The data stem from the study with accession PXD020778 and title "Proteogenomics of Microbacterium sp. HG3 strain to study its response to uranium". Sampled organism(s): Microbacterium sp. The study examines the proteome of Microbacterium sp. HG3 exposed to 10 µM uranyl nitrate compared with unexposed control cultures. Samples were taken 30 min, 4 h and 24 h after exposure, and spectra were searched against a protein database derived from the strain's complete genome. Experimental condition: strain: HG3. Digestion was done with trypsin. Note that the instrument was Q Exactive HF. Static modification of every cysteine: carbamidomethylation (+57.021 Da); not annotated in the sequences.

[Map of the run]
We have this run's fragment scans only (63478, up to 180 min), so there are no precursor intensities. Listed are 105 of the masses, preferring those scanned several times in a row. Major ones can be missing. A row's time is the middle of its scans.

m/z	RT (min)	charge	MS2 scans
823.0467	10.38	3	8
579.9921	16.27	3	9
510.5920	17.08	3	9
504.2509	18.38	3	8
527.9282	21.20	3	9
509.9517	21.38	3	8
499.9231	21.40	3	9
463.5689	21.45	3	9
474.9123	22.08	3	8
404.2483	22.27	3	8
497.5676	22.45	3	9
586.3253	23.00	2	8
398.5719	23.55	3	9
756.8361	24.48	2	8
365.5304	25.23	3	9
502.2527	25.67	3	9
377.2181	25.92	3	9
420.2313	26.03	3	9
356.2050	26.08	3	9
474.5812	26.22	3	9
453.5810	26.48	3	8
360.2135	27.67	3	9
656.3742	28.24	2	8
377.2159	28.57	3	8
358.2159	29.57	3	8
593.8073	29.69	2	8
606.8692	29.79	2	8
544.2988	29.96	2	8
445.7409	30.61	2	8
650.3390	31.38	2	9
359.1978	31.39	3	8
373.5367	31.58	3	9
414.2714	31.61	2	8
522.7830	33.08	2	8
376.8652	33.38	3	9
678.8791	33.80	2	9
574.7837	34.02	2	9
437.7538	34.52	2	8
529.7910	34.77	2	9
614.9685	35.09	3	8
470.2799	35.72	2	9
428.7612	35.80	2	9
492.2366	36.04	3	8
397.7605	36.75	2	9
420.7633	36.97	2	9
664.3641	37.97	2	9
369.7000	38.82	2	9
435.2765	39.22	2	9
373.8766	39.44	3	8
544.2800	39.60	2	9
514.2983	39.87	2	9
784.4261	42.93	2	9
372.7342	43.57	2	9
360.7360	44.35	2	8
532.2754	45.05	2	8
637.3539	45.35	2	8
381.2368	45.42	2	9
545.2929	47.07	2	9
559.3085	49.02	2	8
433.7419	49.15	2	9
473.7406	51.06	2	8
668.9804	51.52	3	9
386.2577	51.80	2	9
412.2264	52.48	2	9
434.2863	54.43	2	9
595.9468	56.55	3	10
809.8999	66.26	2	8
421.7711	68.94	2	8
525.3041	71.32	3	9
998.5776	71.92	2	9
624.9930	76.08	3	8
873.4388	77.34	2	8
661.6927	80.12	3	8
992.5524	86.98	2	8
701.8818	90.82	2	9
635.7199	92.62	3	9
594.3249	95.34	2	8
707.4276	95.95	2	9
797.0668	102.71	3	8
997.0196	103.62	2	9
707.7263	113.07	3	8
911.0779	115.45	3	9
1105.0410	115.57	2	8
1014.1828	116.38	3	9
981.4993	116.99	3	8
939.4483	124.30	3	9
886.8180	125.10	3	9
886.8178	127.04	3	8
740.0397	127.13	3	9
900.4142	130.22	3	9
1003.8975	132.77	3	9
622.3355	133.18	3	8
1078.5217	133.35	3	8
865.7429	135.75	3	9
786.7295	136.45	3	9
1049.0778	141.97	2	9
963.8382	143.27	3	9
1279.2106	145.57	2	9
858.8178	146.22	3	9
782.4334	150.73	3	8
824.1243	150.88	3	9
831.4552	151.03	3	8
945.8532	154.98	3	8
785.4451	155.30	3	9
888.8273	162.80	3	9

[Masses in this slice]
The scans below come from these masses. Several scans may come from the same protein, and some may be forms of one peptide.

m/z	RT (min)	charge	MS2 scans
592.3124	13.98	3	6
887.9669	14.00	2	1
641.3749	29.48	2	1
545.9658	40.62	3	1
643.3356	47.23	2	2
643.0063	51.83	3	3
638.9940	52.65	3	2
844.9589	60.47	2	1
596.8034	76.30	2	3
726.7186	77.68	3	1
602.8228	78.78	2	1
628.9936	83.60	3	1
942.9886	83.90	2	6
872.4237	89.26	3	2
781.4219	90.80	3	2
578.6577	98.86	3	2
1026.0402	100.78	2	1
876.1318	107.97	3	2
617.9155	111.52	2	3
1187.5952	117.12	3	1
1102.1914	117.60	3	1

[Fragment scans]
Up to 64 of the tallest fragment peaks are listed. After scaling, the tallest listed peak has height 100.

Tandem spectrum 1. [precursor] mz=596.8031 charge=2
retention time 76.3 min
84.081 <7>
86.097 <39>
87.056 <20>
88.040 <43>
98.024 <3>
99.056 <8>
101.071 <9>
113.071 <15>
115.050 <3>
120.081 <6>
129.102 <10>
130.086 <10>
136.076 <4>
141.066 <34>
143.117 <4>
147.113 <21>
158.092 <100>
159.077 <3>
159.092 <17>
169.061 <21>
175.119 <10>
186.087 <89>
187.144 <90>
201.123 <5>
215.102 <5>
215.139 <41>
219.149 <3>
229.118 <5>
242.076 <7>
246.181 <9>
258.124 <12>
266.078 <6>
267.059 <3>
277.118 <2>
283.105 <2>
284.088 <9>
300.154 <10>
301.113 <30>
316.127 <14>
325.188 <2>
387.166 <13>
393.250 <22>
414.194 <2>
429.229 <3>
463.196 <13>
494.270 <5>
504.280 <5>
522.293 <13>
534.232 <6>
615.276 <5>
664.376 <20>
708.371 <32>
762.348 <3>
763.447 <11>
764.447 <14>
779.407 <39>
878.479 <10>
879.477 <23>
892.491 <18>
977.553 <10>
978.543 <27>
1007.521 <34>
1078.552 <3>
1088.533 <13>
Assignment: NADLAWEFVK 99%
Protein: Sugar ABC transporter substrate-binding protein (PWF71_03990, A0AAJ6APM6, Microbacterium maritypicum)
Assignments: 147.113 (y_1); 246.181 (y_2); 393.250 (y_3); 522.293 (y_4); 708.371 (y_5); 779.407 (y_6); 892.491 (y_7); 1007.521 (y_8); 1078.552 (y_9); 186.087 (b_2); 301.113 (b_3); 414.194 (b_4); 129.102 (y_1-H2O); 130.086 (y_1-NH3); 504.280 (y_4-H2O); 169.061 (b_2-NH3); 283.105 (b_3-H2O); 284.088 (b_3-NH3); 87.056 (a_1); 158.092 (a_2); 201.123 (int DL-CO); 229.118 (int DL); 258.124 (int AW); 277.118 (int EF); 300.154 (int ADL); 316.127 (int WE); 387.166 (int AWE); 463.196 (int WEF); 534.232 (int AWEF); 84.081 (K-NH3 immonium); 86.097 (L/I immonium); 88.040 (D immonium); 120.081 (F immonium); 159.092 (W immonium)

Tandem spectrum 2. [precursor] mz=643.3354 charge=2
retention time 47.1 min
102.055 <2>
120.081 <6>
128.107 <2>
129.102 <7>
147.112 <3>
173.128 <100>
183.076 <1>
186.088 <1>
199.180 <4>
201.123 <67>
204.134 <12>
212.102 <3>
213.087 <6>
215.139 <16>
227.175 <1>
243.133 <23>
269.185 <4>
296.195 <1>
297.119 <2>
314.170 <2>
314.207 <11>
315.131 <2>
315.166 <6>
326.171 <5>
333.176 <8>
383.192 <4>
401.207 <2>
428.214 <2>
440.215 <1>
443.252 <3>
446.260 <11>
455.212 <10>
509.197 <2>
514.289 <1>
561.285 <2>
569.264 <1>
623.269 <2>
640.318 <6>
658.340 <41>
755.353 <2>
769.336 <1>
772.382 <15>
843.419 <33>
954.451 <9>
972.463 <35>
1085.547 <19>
Assignment: SLIEANPDLEGK 99%
Protein: Sugar ABC transporter substrate-binding protein (PWF71_03990, A0AAJ6APM6, Microbacterium maritypicum)
Assignments: 147.112 (y_1); 204.134 (y_2); 333.176 (y_3); 446.260 (y_4); 561.285 (y_5); 658.340 (y_6); 772.382 (y_7); 843.419 (y_8); 972.463 (y_9); 1085.547 (y_10); 201.123 (b_2); 314.207 (b_3); 443.252 (b_4); 514.289 (b_5); 129.102 (y_1-H2O); 315.166 (y_3-H2O); 755.353 (y_7-NH3); 954.451 (y_9-H2O); 296.195 (b_3-H2O); 173.128 (a_2); 186.088 (int AN); 199.180 (int LI-CO); 212.102 (int NP); 213.087 (int PD); 215.139 (int IE-CO); 227.175 (int LI); 243.133 (int IE); 297.119 (int EAN-H2O); 314.170 (int IEA); 315.131 (int EAN); 326.171 (int PDL); 428.214 (int IEAN); 440.215 (int NPDL); 455.212 (int PDLE); 102.055 (E immonium)

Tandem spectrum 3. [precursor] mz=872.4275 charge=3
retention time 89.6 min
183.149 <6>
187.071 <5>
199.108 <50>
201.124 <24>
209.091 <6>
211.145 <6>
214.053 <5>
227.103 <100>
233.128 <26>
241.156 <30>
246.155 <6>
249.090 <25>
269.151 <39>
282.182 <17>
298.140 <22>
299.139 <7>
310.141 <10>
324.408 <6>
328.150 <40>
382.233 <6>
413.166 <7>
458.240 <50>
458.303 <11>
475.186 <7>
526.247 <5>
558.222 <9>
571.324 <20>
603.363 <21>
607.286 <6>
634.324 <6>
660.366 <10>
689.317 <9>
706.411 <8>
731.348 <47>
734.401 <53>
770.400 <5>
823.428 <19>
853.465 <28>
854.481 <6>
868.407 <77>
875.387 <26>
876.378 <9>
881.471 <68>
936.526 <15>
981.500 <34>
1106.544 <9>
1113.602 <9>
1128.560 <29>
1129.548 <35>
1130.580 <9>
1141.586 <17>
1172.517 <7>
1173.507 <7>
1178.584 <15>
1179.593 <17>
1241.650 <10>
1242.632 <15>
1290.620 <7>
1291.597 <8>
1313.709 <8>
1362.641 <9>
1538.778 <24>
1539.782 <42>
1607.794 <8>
Assignment: not identified
Several fragments fit a peptide of similar m/z: VTPETM(ox)TLADPEAIFIHCLPADR, charge 3, m/z 871.76; its peaks: 201.124 (b_2); 571.324 (y_5); 731.348 (y_6); 868.407 (y_7); 981.500 (y_8); 1128.560 (y_9); 1241.650 (y_10); 1538.778 (y_13)

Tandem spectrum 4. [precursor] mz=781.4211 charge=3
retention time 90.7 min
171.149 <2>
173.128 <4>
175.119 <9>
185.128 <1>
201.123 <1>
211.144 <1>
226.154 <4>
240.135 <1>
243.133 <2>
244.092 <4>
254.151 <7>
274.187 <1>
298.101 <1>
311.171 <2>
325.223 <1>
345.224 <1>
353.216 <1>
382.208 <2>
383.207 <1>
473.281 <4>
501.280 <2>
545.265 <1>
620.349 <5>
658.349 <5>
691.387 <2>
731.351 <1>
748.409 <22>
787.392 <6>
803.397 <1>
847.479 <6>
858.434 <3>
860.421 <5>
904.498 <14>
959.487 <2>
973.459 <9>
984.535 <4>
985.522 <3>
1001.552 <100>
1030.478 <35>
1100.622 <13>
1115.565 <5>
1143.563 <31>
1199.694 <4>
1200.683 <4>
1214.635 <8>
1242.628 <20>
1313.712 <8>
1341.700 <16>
Assignment: DRTTALEADGLVVPGVGAFQAVR 99%
Assignments: 175.119 (y_1); 274.187 (y_2); 345.224 (y_3); 473.281 (y_4); 620.349 (y_5); 691.387 (y_6); 748.409 (y_7); 847.479 (y_8); 904.498 (y_9); 1001.552 (y_10); 501.280 (y_10^2); 1100.622 (y_11); 1199.694 (y_12); 545.265 (b_5); 658.349 (b_6); 787.392 (b_7); 858.434 (b_8); 973.459 (b_9); 1030.478 (b_10); 1143.563 (b_11); 1242.628 (b_12); 1341.700 (b_13); 984.535 (y_10-NH3); 1115.565 (a_11); 1214.635 (a_12); 1313.712 (a_13); 185.128 (int AL); 243.133 (int LE); 244.092 (int ADG); 254.151 (int VPG); 311.171 (int PGVG); 353.216 (int VVPG); 382.208 (int PGVGA)

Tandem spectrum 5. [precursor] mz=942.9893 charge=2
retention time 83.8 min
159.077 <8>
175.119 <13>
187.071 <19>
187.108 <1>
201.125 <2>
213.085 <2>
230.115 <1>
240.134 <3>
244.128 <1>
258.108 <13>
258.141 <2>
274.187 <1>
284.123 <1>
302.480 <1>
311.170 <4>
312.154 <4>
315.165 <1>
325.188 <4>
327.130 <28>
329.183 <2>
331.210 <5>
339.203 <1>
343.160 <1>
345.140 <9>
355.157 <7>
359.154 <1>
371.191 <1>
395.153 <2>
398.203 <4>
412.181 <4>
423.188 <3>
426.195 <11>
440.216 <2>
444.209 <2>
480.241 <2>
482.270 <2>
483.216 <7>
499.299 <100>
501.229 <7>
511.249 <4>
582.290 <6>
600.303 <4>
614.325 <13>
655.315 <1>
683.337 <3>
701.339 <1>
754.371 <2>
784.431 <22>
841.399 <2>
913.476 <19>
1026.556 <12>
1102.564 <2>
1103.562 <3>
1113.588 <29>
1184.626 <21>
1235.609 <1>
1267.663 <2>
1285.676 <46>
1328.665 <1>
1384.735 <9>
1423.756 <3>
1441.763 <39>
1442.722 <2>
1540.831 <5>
Assignment: DAASVGVTASLEGIDPAGVR 99%
Assignments: 175.119 (y_1); 274.187 (y_2); 331.210 (y_3); 499.299 (y_5); 614.325 (y_6); 784.431 (y_8); 913.476 (y_9); 1026.556 (y_10); 1113.588 (y_11); 1184.626 (y_12); 1285.676 (y_13); 1384.735 (y_14); 1441.763 (y_15); 1540.831 (y_16); 187.071 (b_2); 258.108 (b_3); 345.140 (b_4); 444.209 (b_5); 501.229 (b_6); 600.303 (b_7); 701.339 (b_8); 482.270 (y_5-NH3); 1267.663 (y_13-H2O); 1423.756 (y_15-H2O); 327.130 (b_4-H2O); 426.195 (b_5-H2O); 483.216 (b_6-H2O); 582.290 (b_7-H2O); 683.337 (b_8-H2O); 754.371 (b_9-H2O); 841.399 (b_10-H2O); 159.077 (a_2); 230.115 (a_3); 187.108 (int SV); 201.125 (int VT); 213.085 (int DP); 244.128 (int SVG); 284.123 (int DPA); 315.165 (int ASVG); 325.188 (int PAGV); 329.183 (int AASV)

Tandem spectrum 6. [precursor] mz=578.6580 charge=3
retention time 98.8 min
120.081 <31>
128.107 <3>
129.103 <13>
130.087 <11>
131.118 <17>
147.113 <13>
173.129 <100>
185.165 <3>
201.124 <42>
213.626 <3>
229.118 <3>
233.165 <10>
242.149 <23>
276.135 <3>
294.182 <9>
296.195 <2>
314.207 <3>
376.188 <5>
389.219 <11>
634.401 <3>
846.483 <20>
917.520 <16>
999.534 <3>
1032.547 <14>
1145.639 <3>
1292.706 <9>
Assignment: SLLQFLDAPDRLAFK 99%
Assignments: 147.113 (y_1); 294.182 (y_2); 634.401 (y_5); 846.483 (y_7); 917.520 (y_8); 1032.547 (y_9); 1145.639 (y_10); 1292.706 (y_11); 201.124 (b_2); 314.207 (b_3); 129.103 (y_1-H2O); 130.087 (y_1-NH3); 296.195 (b_3-H2O); 173.129 (a_2); 229.118 (int LD); 242.149 (int LQ); 276.135 (int QF); 376.188 (int FLD); 389.219 (int LQF); 120.081 (F immonium)

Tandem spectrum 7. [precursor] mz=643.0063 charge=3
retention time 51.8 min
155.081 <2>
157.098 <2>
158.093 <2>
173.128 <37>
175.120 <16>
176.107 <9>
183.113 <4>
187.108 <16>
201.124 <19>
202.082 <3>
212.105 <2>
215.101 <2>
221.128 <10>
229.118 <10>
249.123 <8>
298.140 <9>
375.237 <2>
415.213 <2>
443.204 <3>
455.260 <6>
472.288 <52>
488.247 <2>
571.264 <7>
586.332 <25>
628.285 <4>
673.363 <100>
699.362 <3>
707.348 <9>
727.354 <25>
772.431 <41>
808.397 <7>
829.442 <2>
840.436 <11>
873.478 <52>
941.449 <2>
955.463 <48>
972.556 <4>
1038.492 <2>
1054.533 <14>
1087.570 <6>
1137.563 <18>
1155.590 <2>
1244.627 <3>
Assignment: FTGHQGVLDVTVSNPSIR 99%
Assignments: 175.120 (y_1); 375.237 (y_3); 472.288 (y_4); 586.332 (y_5); 673.363 (y_6); 772.431 (y_7); 873.478 (y_8); 972.556 (y_9); 1087.570 (y_10); 249.123 (b_2); 443.204 (b_4); 571.264 (b_5); 628.285 (b_6); 727.354 (b_7); 840.436 (b_8); 955.463 (b_9); 1054.533 (b_10); 1155.590 (b_11); 158.093 (y_1-NH3); 455.260 (y_4-NH3); 1137.563 (b_11-H2O); 221.128 (a_2); 415.213 (a_4); 699.362 (a_7); 157.098 (int GV); 173.128 (int VT-CO); 183.113 (int VT-H2O); 187.108 (int VS); 201.124 (int VT); 202.082 (int SN); 212.105 (int NP); 215.101 (int DV); 229.118 (int LD)

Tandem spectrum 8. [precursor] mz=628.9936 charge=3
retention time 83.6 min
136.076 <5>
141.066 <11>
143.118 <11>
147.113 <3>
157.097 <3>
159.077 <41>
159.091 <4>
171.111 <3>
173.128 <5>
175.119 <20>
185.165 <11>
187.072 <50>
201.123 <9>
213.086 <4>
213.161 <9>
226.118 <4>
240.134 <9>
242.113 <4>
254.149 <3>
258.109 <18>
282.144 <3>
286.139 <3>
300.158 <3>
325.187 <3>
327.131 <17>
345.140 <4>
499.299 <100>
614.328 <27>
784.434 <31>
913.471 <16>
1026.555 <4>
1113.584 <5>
Same neutral mass as scan 5, in a different charge state and at about the same time. The peaks in common include that scan's b_4, y_1, y_5, y_6, y_8, y_9, y_10 and y_11.
Assignment: DAASVGVTASLEGIDPAGVR 99%
Assignments: 175.119 (y_1); 499.299 (y_5); 614.328 (y_6); 784.434 (y_8); 913.471 (y_9); 1026.555 (y_10); 1113.584 (y_11); 187.072 (b_2); 258.109 (b_3); 345.140 (b_4); 327.131 (b_4-H2O); 159.077 (a_2); 143.118 (int GI-CO); 157.097 (int VG); 171.111 (int GI); 173.128 (int VT-CO); 201.123 (int VT); 213.086 (int DP); 226.118 (int PAG); 286.139 (int GID); 325.187 (int PAGV)

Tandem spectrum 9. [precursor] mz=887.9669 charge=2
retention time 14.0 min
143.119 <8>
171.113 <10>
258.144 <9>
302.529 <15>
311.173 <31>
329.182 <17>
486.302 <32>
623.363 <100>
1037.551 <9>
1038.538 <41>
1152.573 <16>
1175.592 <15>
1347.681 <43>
Assignment: AVSAVATHSNVDHPLTR 99%
Protein: F0F1 ATP synthase subunit gamma (NMQ05_10725, A0ACD4B256, Microbacterium maritypicum)
Assignments: 486.302 (y_4); 623.363 (y_5); 1038.538 (y_9); 1175.592 (y_10); 1347.681 (y_12); 171.113 (b_2); 258.144 (b_3); 329.182 (b_4); 1037.551 (b_11); 1152.573 (b_12); 311.173 (b_4-H2O); 143.119 (a_2)

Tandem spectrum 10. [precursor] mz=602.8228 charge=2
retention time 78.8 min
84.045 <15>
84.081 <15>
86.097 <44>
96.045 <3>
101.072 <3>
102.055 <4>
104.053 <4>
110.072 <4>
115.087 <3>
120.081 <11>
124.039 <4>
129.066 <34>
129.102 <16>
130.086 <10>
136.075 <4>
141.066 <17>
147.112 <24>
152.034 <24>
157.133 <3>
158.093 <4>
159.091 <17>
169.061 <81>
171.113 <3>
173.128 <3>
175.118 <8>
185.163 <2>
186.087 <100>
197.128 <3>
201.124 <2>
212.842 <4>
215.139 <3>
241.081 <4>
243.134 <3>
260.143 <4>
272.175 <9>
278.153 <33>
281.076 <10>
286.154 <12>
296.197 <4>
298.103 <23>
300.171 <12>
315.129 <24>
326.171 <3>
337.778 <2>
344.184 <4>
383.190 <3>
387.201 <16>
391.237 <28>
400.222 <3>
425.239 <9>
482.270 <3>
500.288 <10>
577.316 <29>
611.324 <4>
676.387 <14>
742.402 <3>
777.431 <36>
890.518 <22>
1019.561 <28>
Assignment: GQELTVWIMK 99%
Protein: Sugar ABC transporter substrate-binding protein (PWF71_03990, A0AAJ6APM6, Microbacterium maritypicum)
Assignments: 147.112 (y_1); 278.153 (y_2); 391.237 (y_3); 577.316 (y_4); 676.387 (y_5); 777.431 (y_6); 890.518 (y_7); 1019.561 (y_8); 186.087 (b_2); 315.129 (b_3); 129.102 (y_1-H2O); 130.086 (y_1-NH3); 260.143 (y_2-H2O); 169.061 (b_2-NH3); 298.103 (b_3-NH3); 158.093 (a_2); 173.128 (int TV-CO); 197.128 (int LT-H2O); 201.124 (int TV); 215.139 (int LT); 243.134 (int EL); 272.175 (int WI-CO); 286.154 (int VW); 300.171 (int WI); 387.201 (int TVW); 500.288 (int LTVW); 84.045 (E-H2O immonium); 84.081 (K-NH3 immonium); 86.097 (L/I immonium); 101.072 (Q immonium); 102.055 (E immonium); 104.053 (M immonium); 159.091 (W immonium)

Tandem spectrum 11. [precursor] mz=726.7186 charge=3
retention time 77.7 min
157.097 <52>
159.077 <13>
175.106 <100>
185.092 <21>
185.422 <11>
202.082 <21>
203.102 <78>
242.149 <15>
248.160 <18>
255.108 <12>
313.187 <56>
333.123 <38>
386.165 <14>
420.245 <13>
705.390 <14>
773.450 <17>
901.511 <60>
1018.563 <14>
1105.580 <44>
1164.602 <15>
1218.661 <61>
Assignment: TTNSMIQAILSGQKDVATATK 90%
Protein: Sugar ABC transporter substrate-binding protein (PWF71_03990, A0AAJ6APM6, Microbacterium maritypicum)
Assignments: 248.160 (y_2); 420.245 (y_4); 705.390 (y_7); 1018.563 (y_10); 1105.580 (y_11); 1218.661 (y_12); 203.102 (b_2); 185.092 (b_2-H2O); 386.165 (b_4-H2O); 175.106 (a_2); 202.082 (int NS); 242.149 (int IQ); 313.187 (int IQA); 333.123 (int NSM)

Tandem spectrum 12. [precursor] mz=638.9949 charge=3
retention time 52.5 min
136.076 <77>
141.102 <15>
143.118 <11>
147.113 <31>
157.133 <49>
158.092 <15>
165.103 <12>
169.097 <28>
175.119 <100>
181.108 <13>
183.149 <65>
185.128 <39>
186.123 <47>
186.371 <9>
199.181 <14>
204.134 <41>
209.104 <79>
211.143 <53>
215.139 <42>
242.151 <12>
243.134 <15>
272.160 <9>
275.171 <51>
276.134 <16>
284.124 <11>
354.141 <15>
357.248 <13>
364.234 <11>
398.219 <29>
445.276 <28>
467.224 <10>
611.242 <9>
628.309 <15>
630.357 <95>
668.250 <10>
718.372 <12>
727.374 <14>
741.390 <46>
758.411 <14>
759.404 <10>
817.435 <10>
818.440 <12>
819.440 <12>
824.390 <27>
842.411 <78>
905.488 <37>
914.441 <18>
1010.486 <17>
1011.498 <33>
Assignment: FIHTEVDPAFQGQGLAGK 99%
Assignments: 147.113 (y_1); 204.134 (y_2); 275.171 (y_3); 445.276 (y_5); 630.357 (y_7); 758.411 (y_8); 905.488 (y_9); 398.219 (b_3); 628.309 (b_5); 727.374 (b_6); 842.411 (b_7); 1010.486 (b_9); 186.123 (y_2-H2O); 741.390 (y_8-NH3); 824.390 (b_7-H2O); 242.151 (int GLA); 284.124 (int DPA); 467.224 (int HTEV)

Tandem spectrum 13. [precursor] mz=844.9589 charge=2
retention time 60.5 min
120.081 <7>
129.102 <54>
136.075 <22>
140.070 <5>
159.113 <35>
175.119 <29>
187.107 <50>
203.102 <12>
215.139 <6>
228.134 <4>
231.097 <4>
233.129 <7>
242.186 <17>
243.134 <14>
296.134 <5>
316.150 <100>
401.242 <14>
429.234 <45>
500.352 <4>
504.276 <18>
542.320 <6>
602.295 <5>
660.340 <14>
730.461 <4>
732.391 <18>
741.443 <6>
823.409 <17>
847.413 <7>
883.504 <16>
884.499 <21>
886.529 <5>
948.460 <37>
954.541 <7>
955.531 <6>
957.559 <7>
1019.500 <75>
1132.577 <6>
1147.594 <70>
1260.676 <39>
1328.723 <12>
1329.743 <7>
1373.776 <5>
Assignment: SVEILKATDIDESIR 99%
Assignments: 175.119 (y_1); 504.276 (y_4); 732.391 (y_6); 847.413 (y_7); 948.460 (y_8); 1019.500 (y_9); 1147.594 (y_10); 1260.676 (y_11); 187.107 (b_2); 316.150 (b_3); 429.234 (b_4); 542.320 (b_5); 741.443 (b_7); 159.113 (a_2); 401.242 (a_4); 215.139 (int EI-CO); 242.186 (int LK); 243.134 (int EI)
Looks chimeric with: TGHGIGVSVHEEPYIAPGNDLVLR, charge 3, m/z 844.11; its peaks: 296.134 (b_3); 500.352 (y_4); 883.504 (y_8); 954.541 (y_9)

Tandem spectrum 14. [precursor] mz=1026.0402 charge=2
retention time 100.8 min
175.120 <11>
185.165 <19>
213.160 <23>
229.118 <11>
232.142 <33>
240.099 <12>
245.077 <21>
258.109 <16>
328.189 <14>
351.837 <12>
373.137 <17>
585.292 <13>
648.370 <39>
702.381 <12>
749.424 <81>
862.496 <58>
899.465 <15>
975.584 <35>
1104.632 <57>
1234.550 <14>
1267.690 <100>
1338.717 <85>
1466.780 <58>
Assignment: VLDEQQAYELLTTTTIGR 99%
Assignments: 175.120 (y_1); 232.142 (y_2); 648.370 (y_6); 749.424 (y_7); 862.496 (y_8); 975.584 (y_9); 1104.632 (y_10); 1267.690 (y_11); 1338.717 (y_12); 1466.780 (y_13); 213.160 (b_2); 328.189 (b_3); 585.292 (b_5); 185.165 (a_2); 229.118 (int LD); 240.099 (int EQ-H2O); 245.077 (int DE); 258.109 (int EQ); 373.137 (int DEQ)

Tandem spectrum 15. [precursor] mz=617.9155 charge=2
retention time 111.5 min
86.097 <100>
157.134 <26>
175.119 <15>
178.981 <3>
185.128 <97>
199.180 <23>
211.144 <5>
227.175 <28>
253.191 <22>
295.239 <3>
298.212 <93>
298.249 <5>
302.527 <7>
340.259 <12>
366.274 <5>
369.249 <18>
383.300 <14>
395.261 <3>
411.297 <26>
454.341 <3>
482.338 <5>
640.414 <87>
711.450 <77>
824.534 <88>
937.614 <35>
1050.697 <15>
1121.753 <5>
Assignment: IALLLAPLLAAR 99%
Assignments: 175.119 (y_1); 640.414 (y_6); 711.450 (y_7); 824.534 (y_8); 937.614 (y_9); 1050.697 (y_10); 185.128 (b_2); 298.212 (b_3); 411.297 (b_4); 157.134 (a_2); 383.300 (a_4); 199.180 (int LL-CO); 211.144 (int PL); 227.175 (int LL); 340.259 (int LLL); 369.249 (int LLAA); 86.097 (L/I immonium)

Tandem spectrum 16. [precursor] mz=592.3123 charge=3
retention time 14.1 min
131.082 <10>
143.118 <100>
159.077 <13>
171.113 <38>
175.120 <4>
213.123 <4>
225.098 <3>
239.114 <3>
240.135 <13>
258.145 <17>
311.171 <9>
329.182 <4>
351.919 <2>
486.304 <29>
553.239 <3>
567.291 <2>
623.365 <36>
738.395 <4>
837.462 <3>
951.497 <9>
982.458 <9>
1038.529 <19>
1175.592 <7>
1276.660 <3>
The same neutral mass as scan 9, at another charge and at about the same time. The peaks in common include that scan's b_2, b_3, b_4, y_4, y_5, y_9 and y_10.
Assignment: AVSAVATHSNVDHPLTR 99%
Protein: F0F1 ATP synthase subunit gamma (NMQ05_10725, A0ACD4B256, Microbacterium maritypicum)
Assignments: 175.120 (y_1); 486.304 (y_4); 623.365 (y_5); 738.395 (y_6); 837.462 (y_7); 951.497 (y_8); 1038.529 (y_9); 1175.592 (y_10); 1276.660 (y_11); 171.113 (b_2); 258.145 (b_3); 329.182 (b_4); 240.135 (b_3-H2O); 311.171 (b_4-H2O); 143.118 (a_2); 131.082 (int SA-CO); 159.077 (int SA); 225.098 (int HS); 239.114 (int TH)

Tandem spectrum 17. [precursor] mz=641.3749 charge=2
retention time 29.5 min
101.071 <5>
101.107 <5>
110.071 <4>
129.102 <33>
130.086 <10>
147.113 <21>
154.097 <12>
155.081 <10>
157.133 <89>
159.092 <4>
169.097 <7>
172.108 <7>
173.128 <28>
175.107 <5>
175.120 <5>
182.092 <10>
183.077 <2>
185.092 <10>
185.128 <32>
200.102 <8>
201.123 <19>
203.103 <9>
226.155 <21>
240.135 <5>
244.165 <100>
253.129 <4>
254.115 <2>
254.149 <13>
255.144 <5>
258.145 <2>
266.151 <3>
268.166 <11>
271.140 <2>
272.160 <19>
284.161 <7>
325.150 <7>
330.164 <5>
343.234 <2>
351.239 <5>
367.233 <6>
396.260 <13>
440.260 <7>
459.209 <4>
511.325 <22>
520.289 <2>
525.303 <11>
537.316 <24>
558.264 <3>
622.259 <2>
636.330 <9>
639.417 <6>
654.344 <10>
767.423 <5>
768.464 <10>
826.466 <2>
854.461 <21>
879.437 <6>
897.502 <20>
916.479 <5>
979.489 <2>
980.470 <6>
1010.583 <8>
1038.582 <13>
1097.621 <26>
Assignment: AISLEEKPAVPK 99%
Assignments: 147.113 (y_1); 244.165 (y_2); 343.234 (y_3); 511.325 (y_5); 639.417 (y_6); 768.464 (y_7); 897.502 (y_8); 1010.583 (y_9); 1097.621 (y_10); 185.128 (b_2); 272.160 (b_3); 1038.582 (b_10); 129.102 (y_1-H2O); 130.086 (y_1-NH3); 226.155 (y_2-H2O); 396.260 (y_4-H2O); 254.149 (b_3-H2O); 367.233 (b_4-H2O); 157.133 (a_2); 169.097 (int PA); 173.128 (int IS-CO); 201.123 (int IS); 240.135 (int EK-H2O); 258.145 (int EK); 268.166 (int PAV); 330.164 (int SLE); 459.209 (int SLEE); 101.107 (K immonium)

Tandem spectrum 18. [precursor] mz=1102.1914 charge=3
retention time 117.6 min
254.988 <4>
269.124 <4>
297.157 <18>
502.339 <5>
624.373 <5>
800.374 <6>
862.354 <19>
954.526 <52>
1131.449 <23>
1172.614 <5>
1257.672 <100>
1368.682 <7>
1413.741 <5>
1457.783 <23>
Assignment: TAACSHAYPGDPGNFGMLTVPSDELVDLLTR 60%; else other 40%
Assignments: 502.339 (y_4); 1257.672 (y_11); 1457.783 (y_13); 862.354 (b_8); 1131.449 (b_11); 269.124 (int PGN)

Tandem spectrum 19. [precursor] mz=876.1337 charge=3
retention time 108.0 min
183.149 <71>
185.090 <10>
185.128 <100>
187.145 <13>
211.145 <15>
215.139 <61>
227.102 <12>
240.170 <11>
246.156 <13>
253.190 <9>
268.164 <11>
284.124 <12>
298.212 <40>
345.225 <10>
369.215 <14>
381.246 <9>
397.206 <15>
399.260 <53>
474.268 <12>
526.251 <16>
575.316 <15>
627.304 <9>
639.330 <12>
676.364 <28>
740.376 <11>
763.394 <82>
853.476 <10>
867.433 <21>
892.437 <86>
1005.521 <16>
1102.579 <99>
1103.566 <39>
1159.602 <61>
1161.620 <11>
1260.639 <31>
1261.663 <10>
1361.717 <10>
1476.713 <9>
Assignment: ALLTPEGLELLDTTGPIESTTEVAR 99%
Assignments: 246.156 (y_2); 345.225 (y_3); 474.268 (y_4); 575.316 (y_5); 676.364 (y_6); 763.394 (y_7); 892.437 (y_8); 1005.521 (y_9); 1102.579 (y_10); 1159.602 (y_11); 1260.639 (y_12); 1476.713 (y_14); 185.128 (b_2); 298.212 (b_3); 399.260 (b_4); 381.246 (b_4-H2O); 183.149 (int PI-CO); 187.145 (int LT-CO); 211.145 (int PI); 215.139 (int LT); 227.102 (int PE); 268.164 (int GPI); 284.124 (int PEG); 369.215 (int TGPI); 397.206 (int PEGL); 526.251 (int PEGLE)

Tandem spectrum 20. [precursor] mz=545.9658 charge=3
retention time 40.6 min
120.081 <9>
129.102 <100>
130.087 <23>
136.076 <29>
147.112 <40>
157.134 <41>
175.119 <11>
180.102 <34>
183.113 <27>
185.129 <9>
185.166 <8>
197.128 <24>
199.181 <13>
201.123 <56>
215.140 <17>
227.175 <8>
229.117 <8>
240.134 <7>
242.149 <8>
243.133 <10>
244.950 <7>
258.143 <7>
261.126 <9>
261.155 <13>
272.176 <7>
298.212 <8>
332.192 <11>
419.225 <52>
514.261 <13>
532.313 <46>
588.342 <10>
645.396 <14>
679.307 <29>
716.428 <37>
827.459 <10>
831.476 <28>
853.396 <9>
Assignment: KTTNSM(ox)IQAILSGQK 90%
Protein: Sugar ABC transporter substrate-binding protein (PWF71_03990, A0AAJ6APM6, Microbacterium maritypicum)
Assignments: 147.112 (y_1); 332.192 (y_3); 419.225 (y_4); 532.313 (y_5); 645.396 (y_6); 716.428 (y_7); 679.307 (b_6); 129.102 (y_1-H2O); 130.087 (y_1-NH3); 258.143 (y_2-NH3); 827.459 (y_8-NH3); 514.261 (b_5-H2O); 298.212 (int AIL)

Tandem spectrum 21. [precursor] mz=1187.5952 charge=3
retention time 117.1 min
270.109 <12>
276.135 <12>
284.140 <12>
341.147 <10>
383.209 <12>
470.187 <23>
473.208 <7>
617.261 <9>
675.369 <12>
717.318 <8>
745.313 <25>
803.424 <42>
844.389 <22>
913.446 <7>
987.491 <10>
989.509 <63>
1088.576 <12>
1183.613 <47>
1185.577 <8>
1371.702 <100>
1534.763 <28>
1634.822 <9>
Assignment: AAKPDM(ox)LPFPVPGDAEFQVYPWVWGAGGEIATK 90%
Protein: Sugar ABC transporter substrate-binding protein (PWF71_03990, A0AAJ6APM6, Microbacterium maritypicum)
Assignments: 675.369 (y_7); 803.424 (y_9); 989.509 (y_10); 1088.576 (y_11); 1371.702 (y_13); 1534.763 (y_14); 987.491 (b_9); 1183.613 (b_11); 270.109 (int PGD); 276.135 (int FQ); 284.140 (int PW); 341.147 (int PGDA); 383.209 (int PWV); 470.187 (int PGDAE); 473.208 (int PDM(ox)L)

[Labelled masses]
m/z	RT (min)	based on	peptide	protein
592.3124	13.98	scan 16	AVSAVATHSNVDHPLTR	F0F1 ATP synthase subunit gamma (A0ACD4B256)
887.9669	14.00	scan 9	AVSAVATHSNVDHPLTR	F0F1 ATP synthase subunit gamma (A0ACD4B256)
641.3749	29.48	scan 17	AISLEEKPAVPK	-
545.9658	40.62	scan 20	KTTNSM(ox)IQAILSGQK	Sugar ABC transporter substrate-binding protein (A0AAJ6APM6)
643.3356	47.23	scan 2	SLIEANPDLEGK	Sugar ABC transporter substrate-binding protein (A0AAJ6APM6)
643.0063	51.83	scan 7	FTGHQGVLDVTVSNPSIR	-
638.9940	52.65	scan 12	FIHTEVDPAFQGQGLAGK	-
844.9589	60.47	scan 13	SVEILKATDIDESIR	-
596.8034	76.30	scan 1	NADLAWEFVK	Sugar ABC transporter substrate-binding protein (A0AAJ6APM6)
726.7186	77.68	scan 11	TTNSMIQAILSGQKDVATATK	Sugar ABC transporter substrate-binding protein (A0AAJ6APM6)
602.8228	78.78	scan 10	GQELTVWIMK	Sugar ABC transporter substrate-binding protein (A0AAJ6APM6)
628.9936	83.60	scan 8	DAASVGVTASLEGIDPAGVR	-
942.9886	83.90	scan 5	DAASVGVTASLEGIDPAGVR	-
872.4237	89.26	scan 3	no label	-
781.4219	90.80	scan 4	DRTTALEADGLVVPGVGAFQAVR	-
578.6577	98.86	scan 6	SLLQFLDAPDRLAFK	-
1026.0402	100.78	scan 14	VLDEQQAYELLTTTTIGR	-
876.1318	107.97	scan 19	ALLTPEGLELLDTTGPIESTTEVAR	-
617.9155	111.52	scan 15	IALLLAPLLAAR	-
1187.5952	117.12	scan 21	AAKPDM(ox)LPFPVPGDAEFQVYPWVWGAGGEIATK	Sugar ABC transporter substrate-binding protein (A0AAJ6APM6)
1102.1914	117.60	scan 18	TAACSHAYPGDPGNFGMLTVPSDELVDLLTR (uncertain)	-

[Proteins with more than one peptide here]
- Scans 1, 2, 10, 11, 20 and 21: 6 peptides of Sugar ABC transporter substrate-binding protein (PWF71_03990, A0AAJ6APM6, Microbacterium maritypicum). These scans cover residues 35-44, 185-217, 281-292, 323-332 and 395-416 of its 429 residues.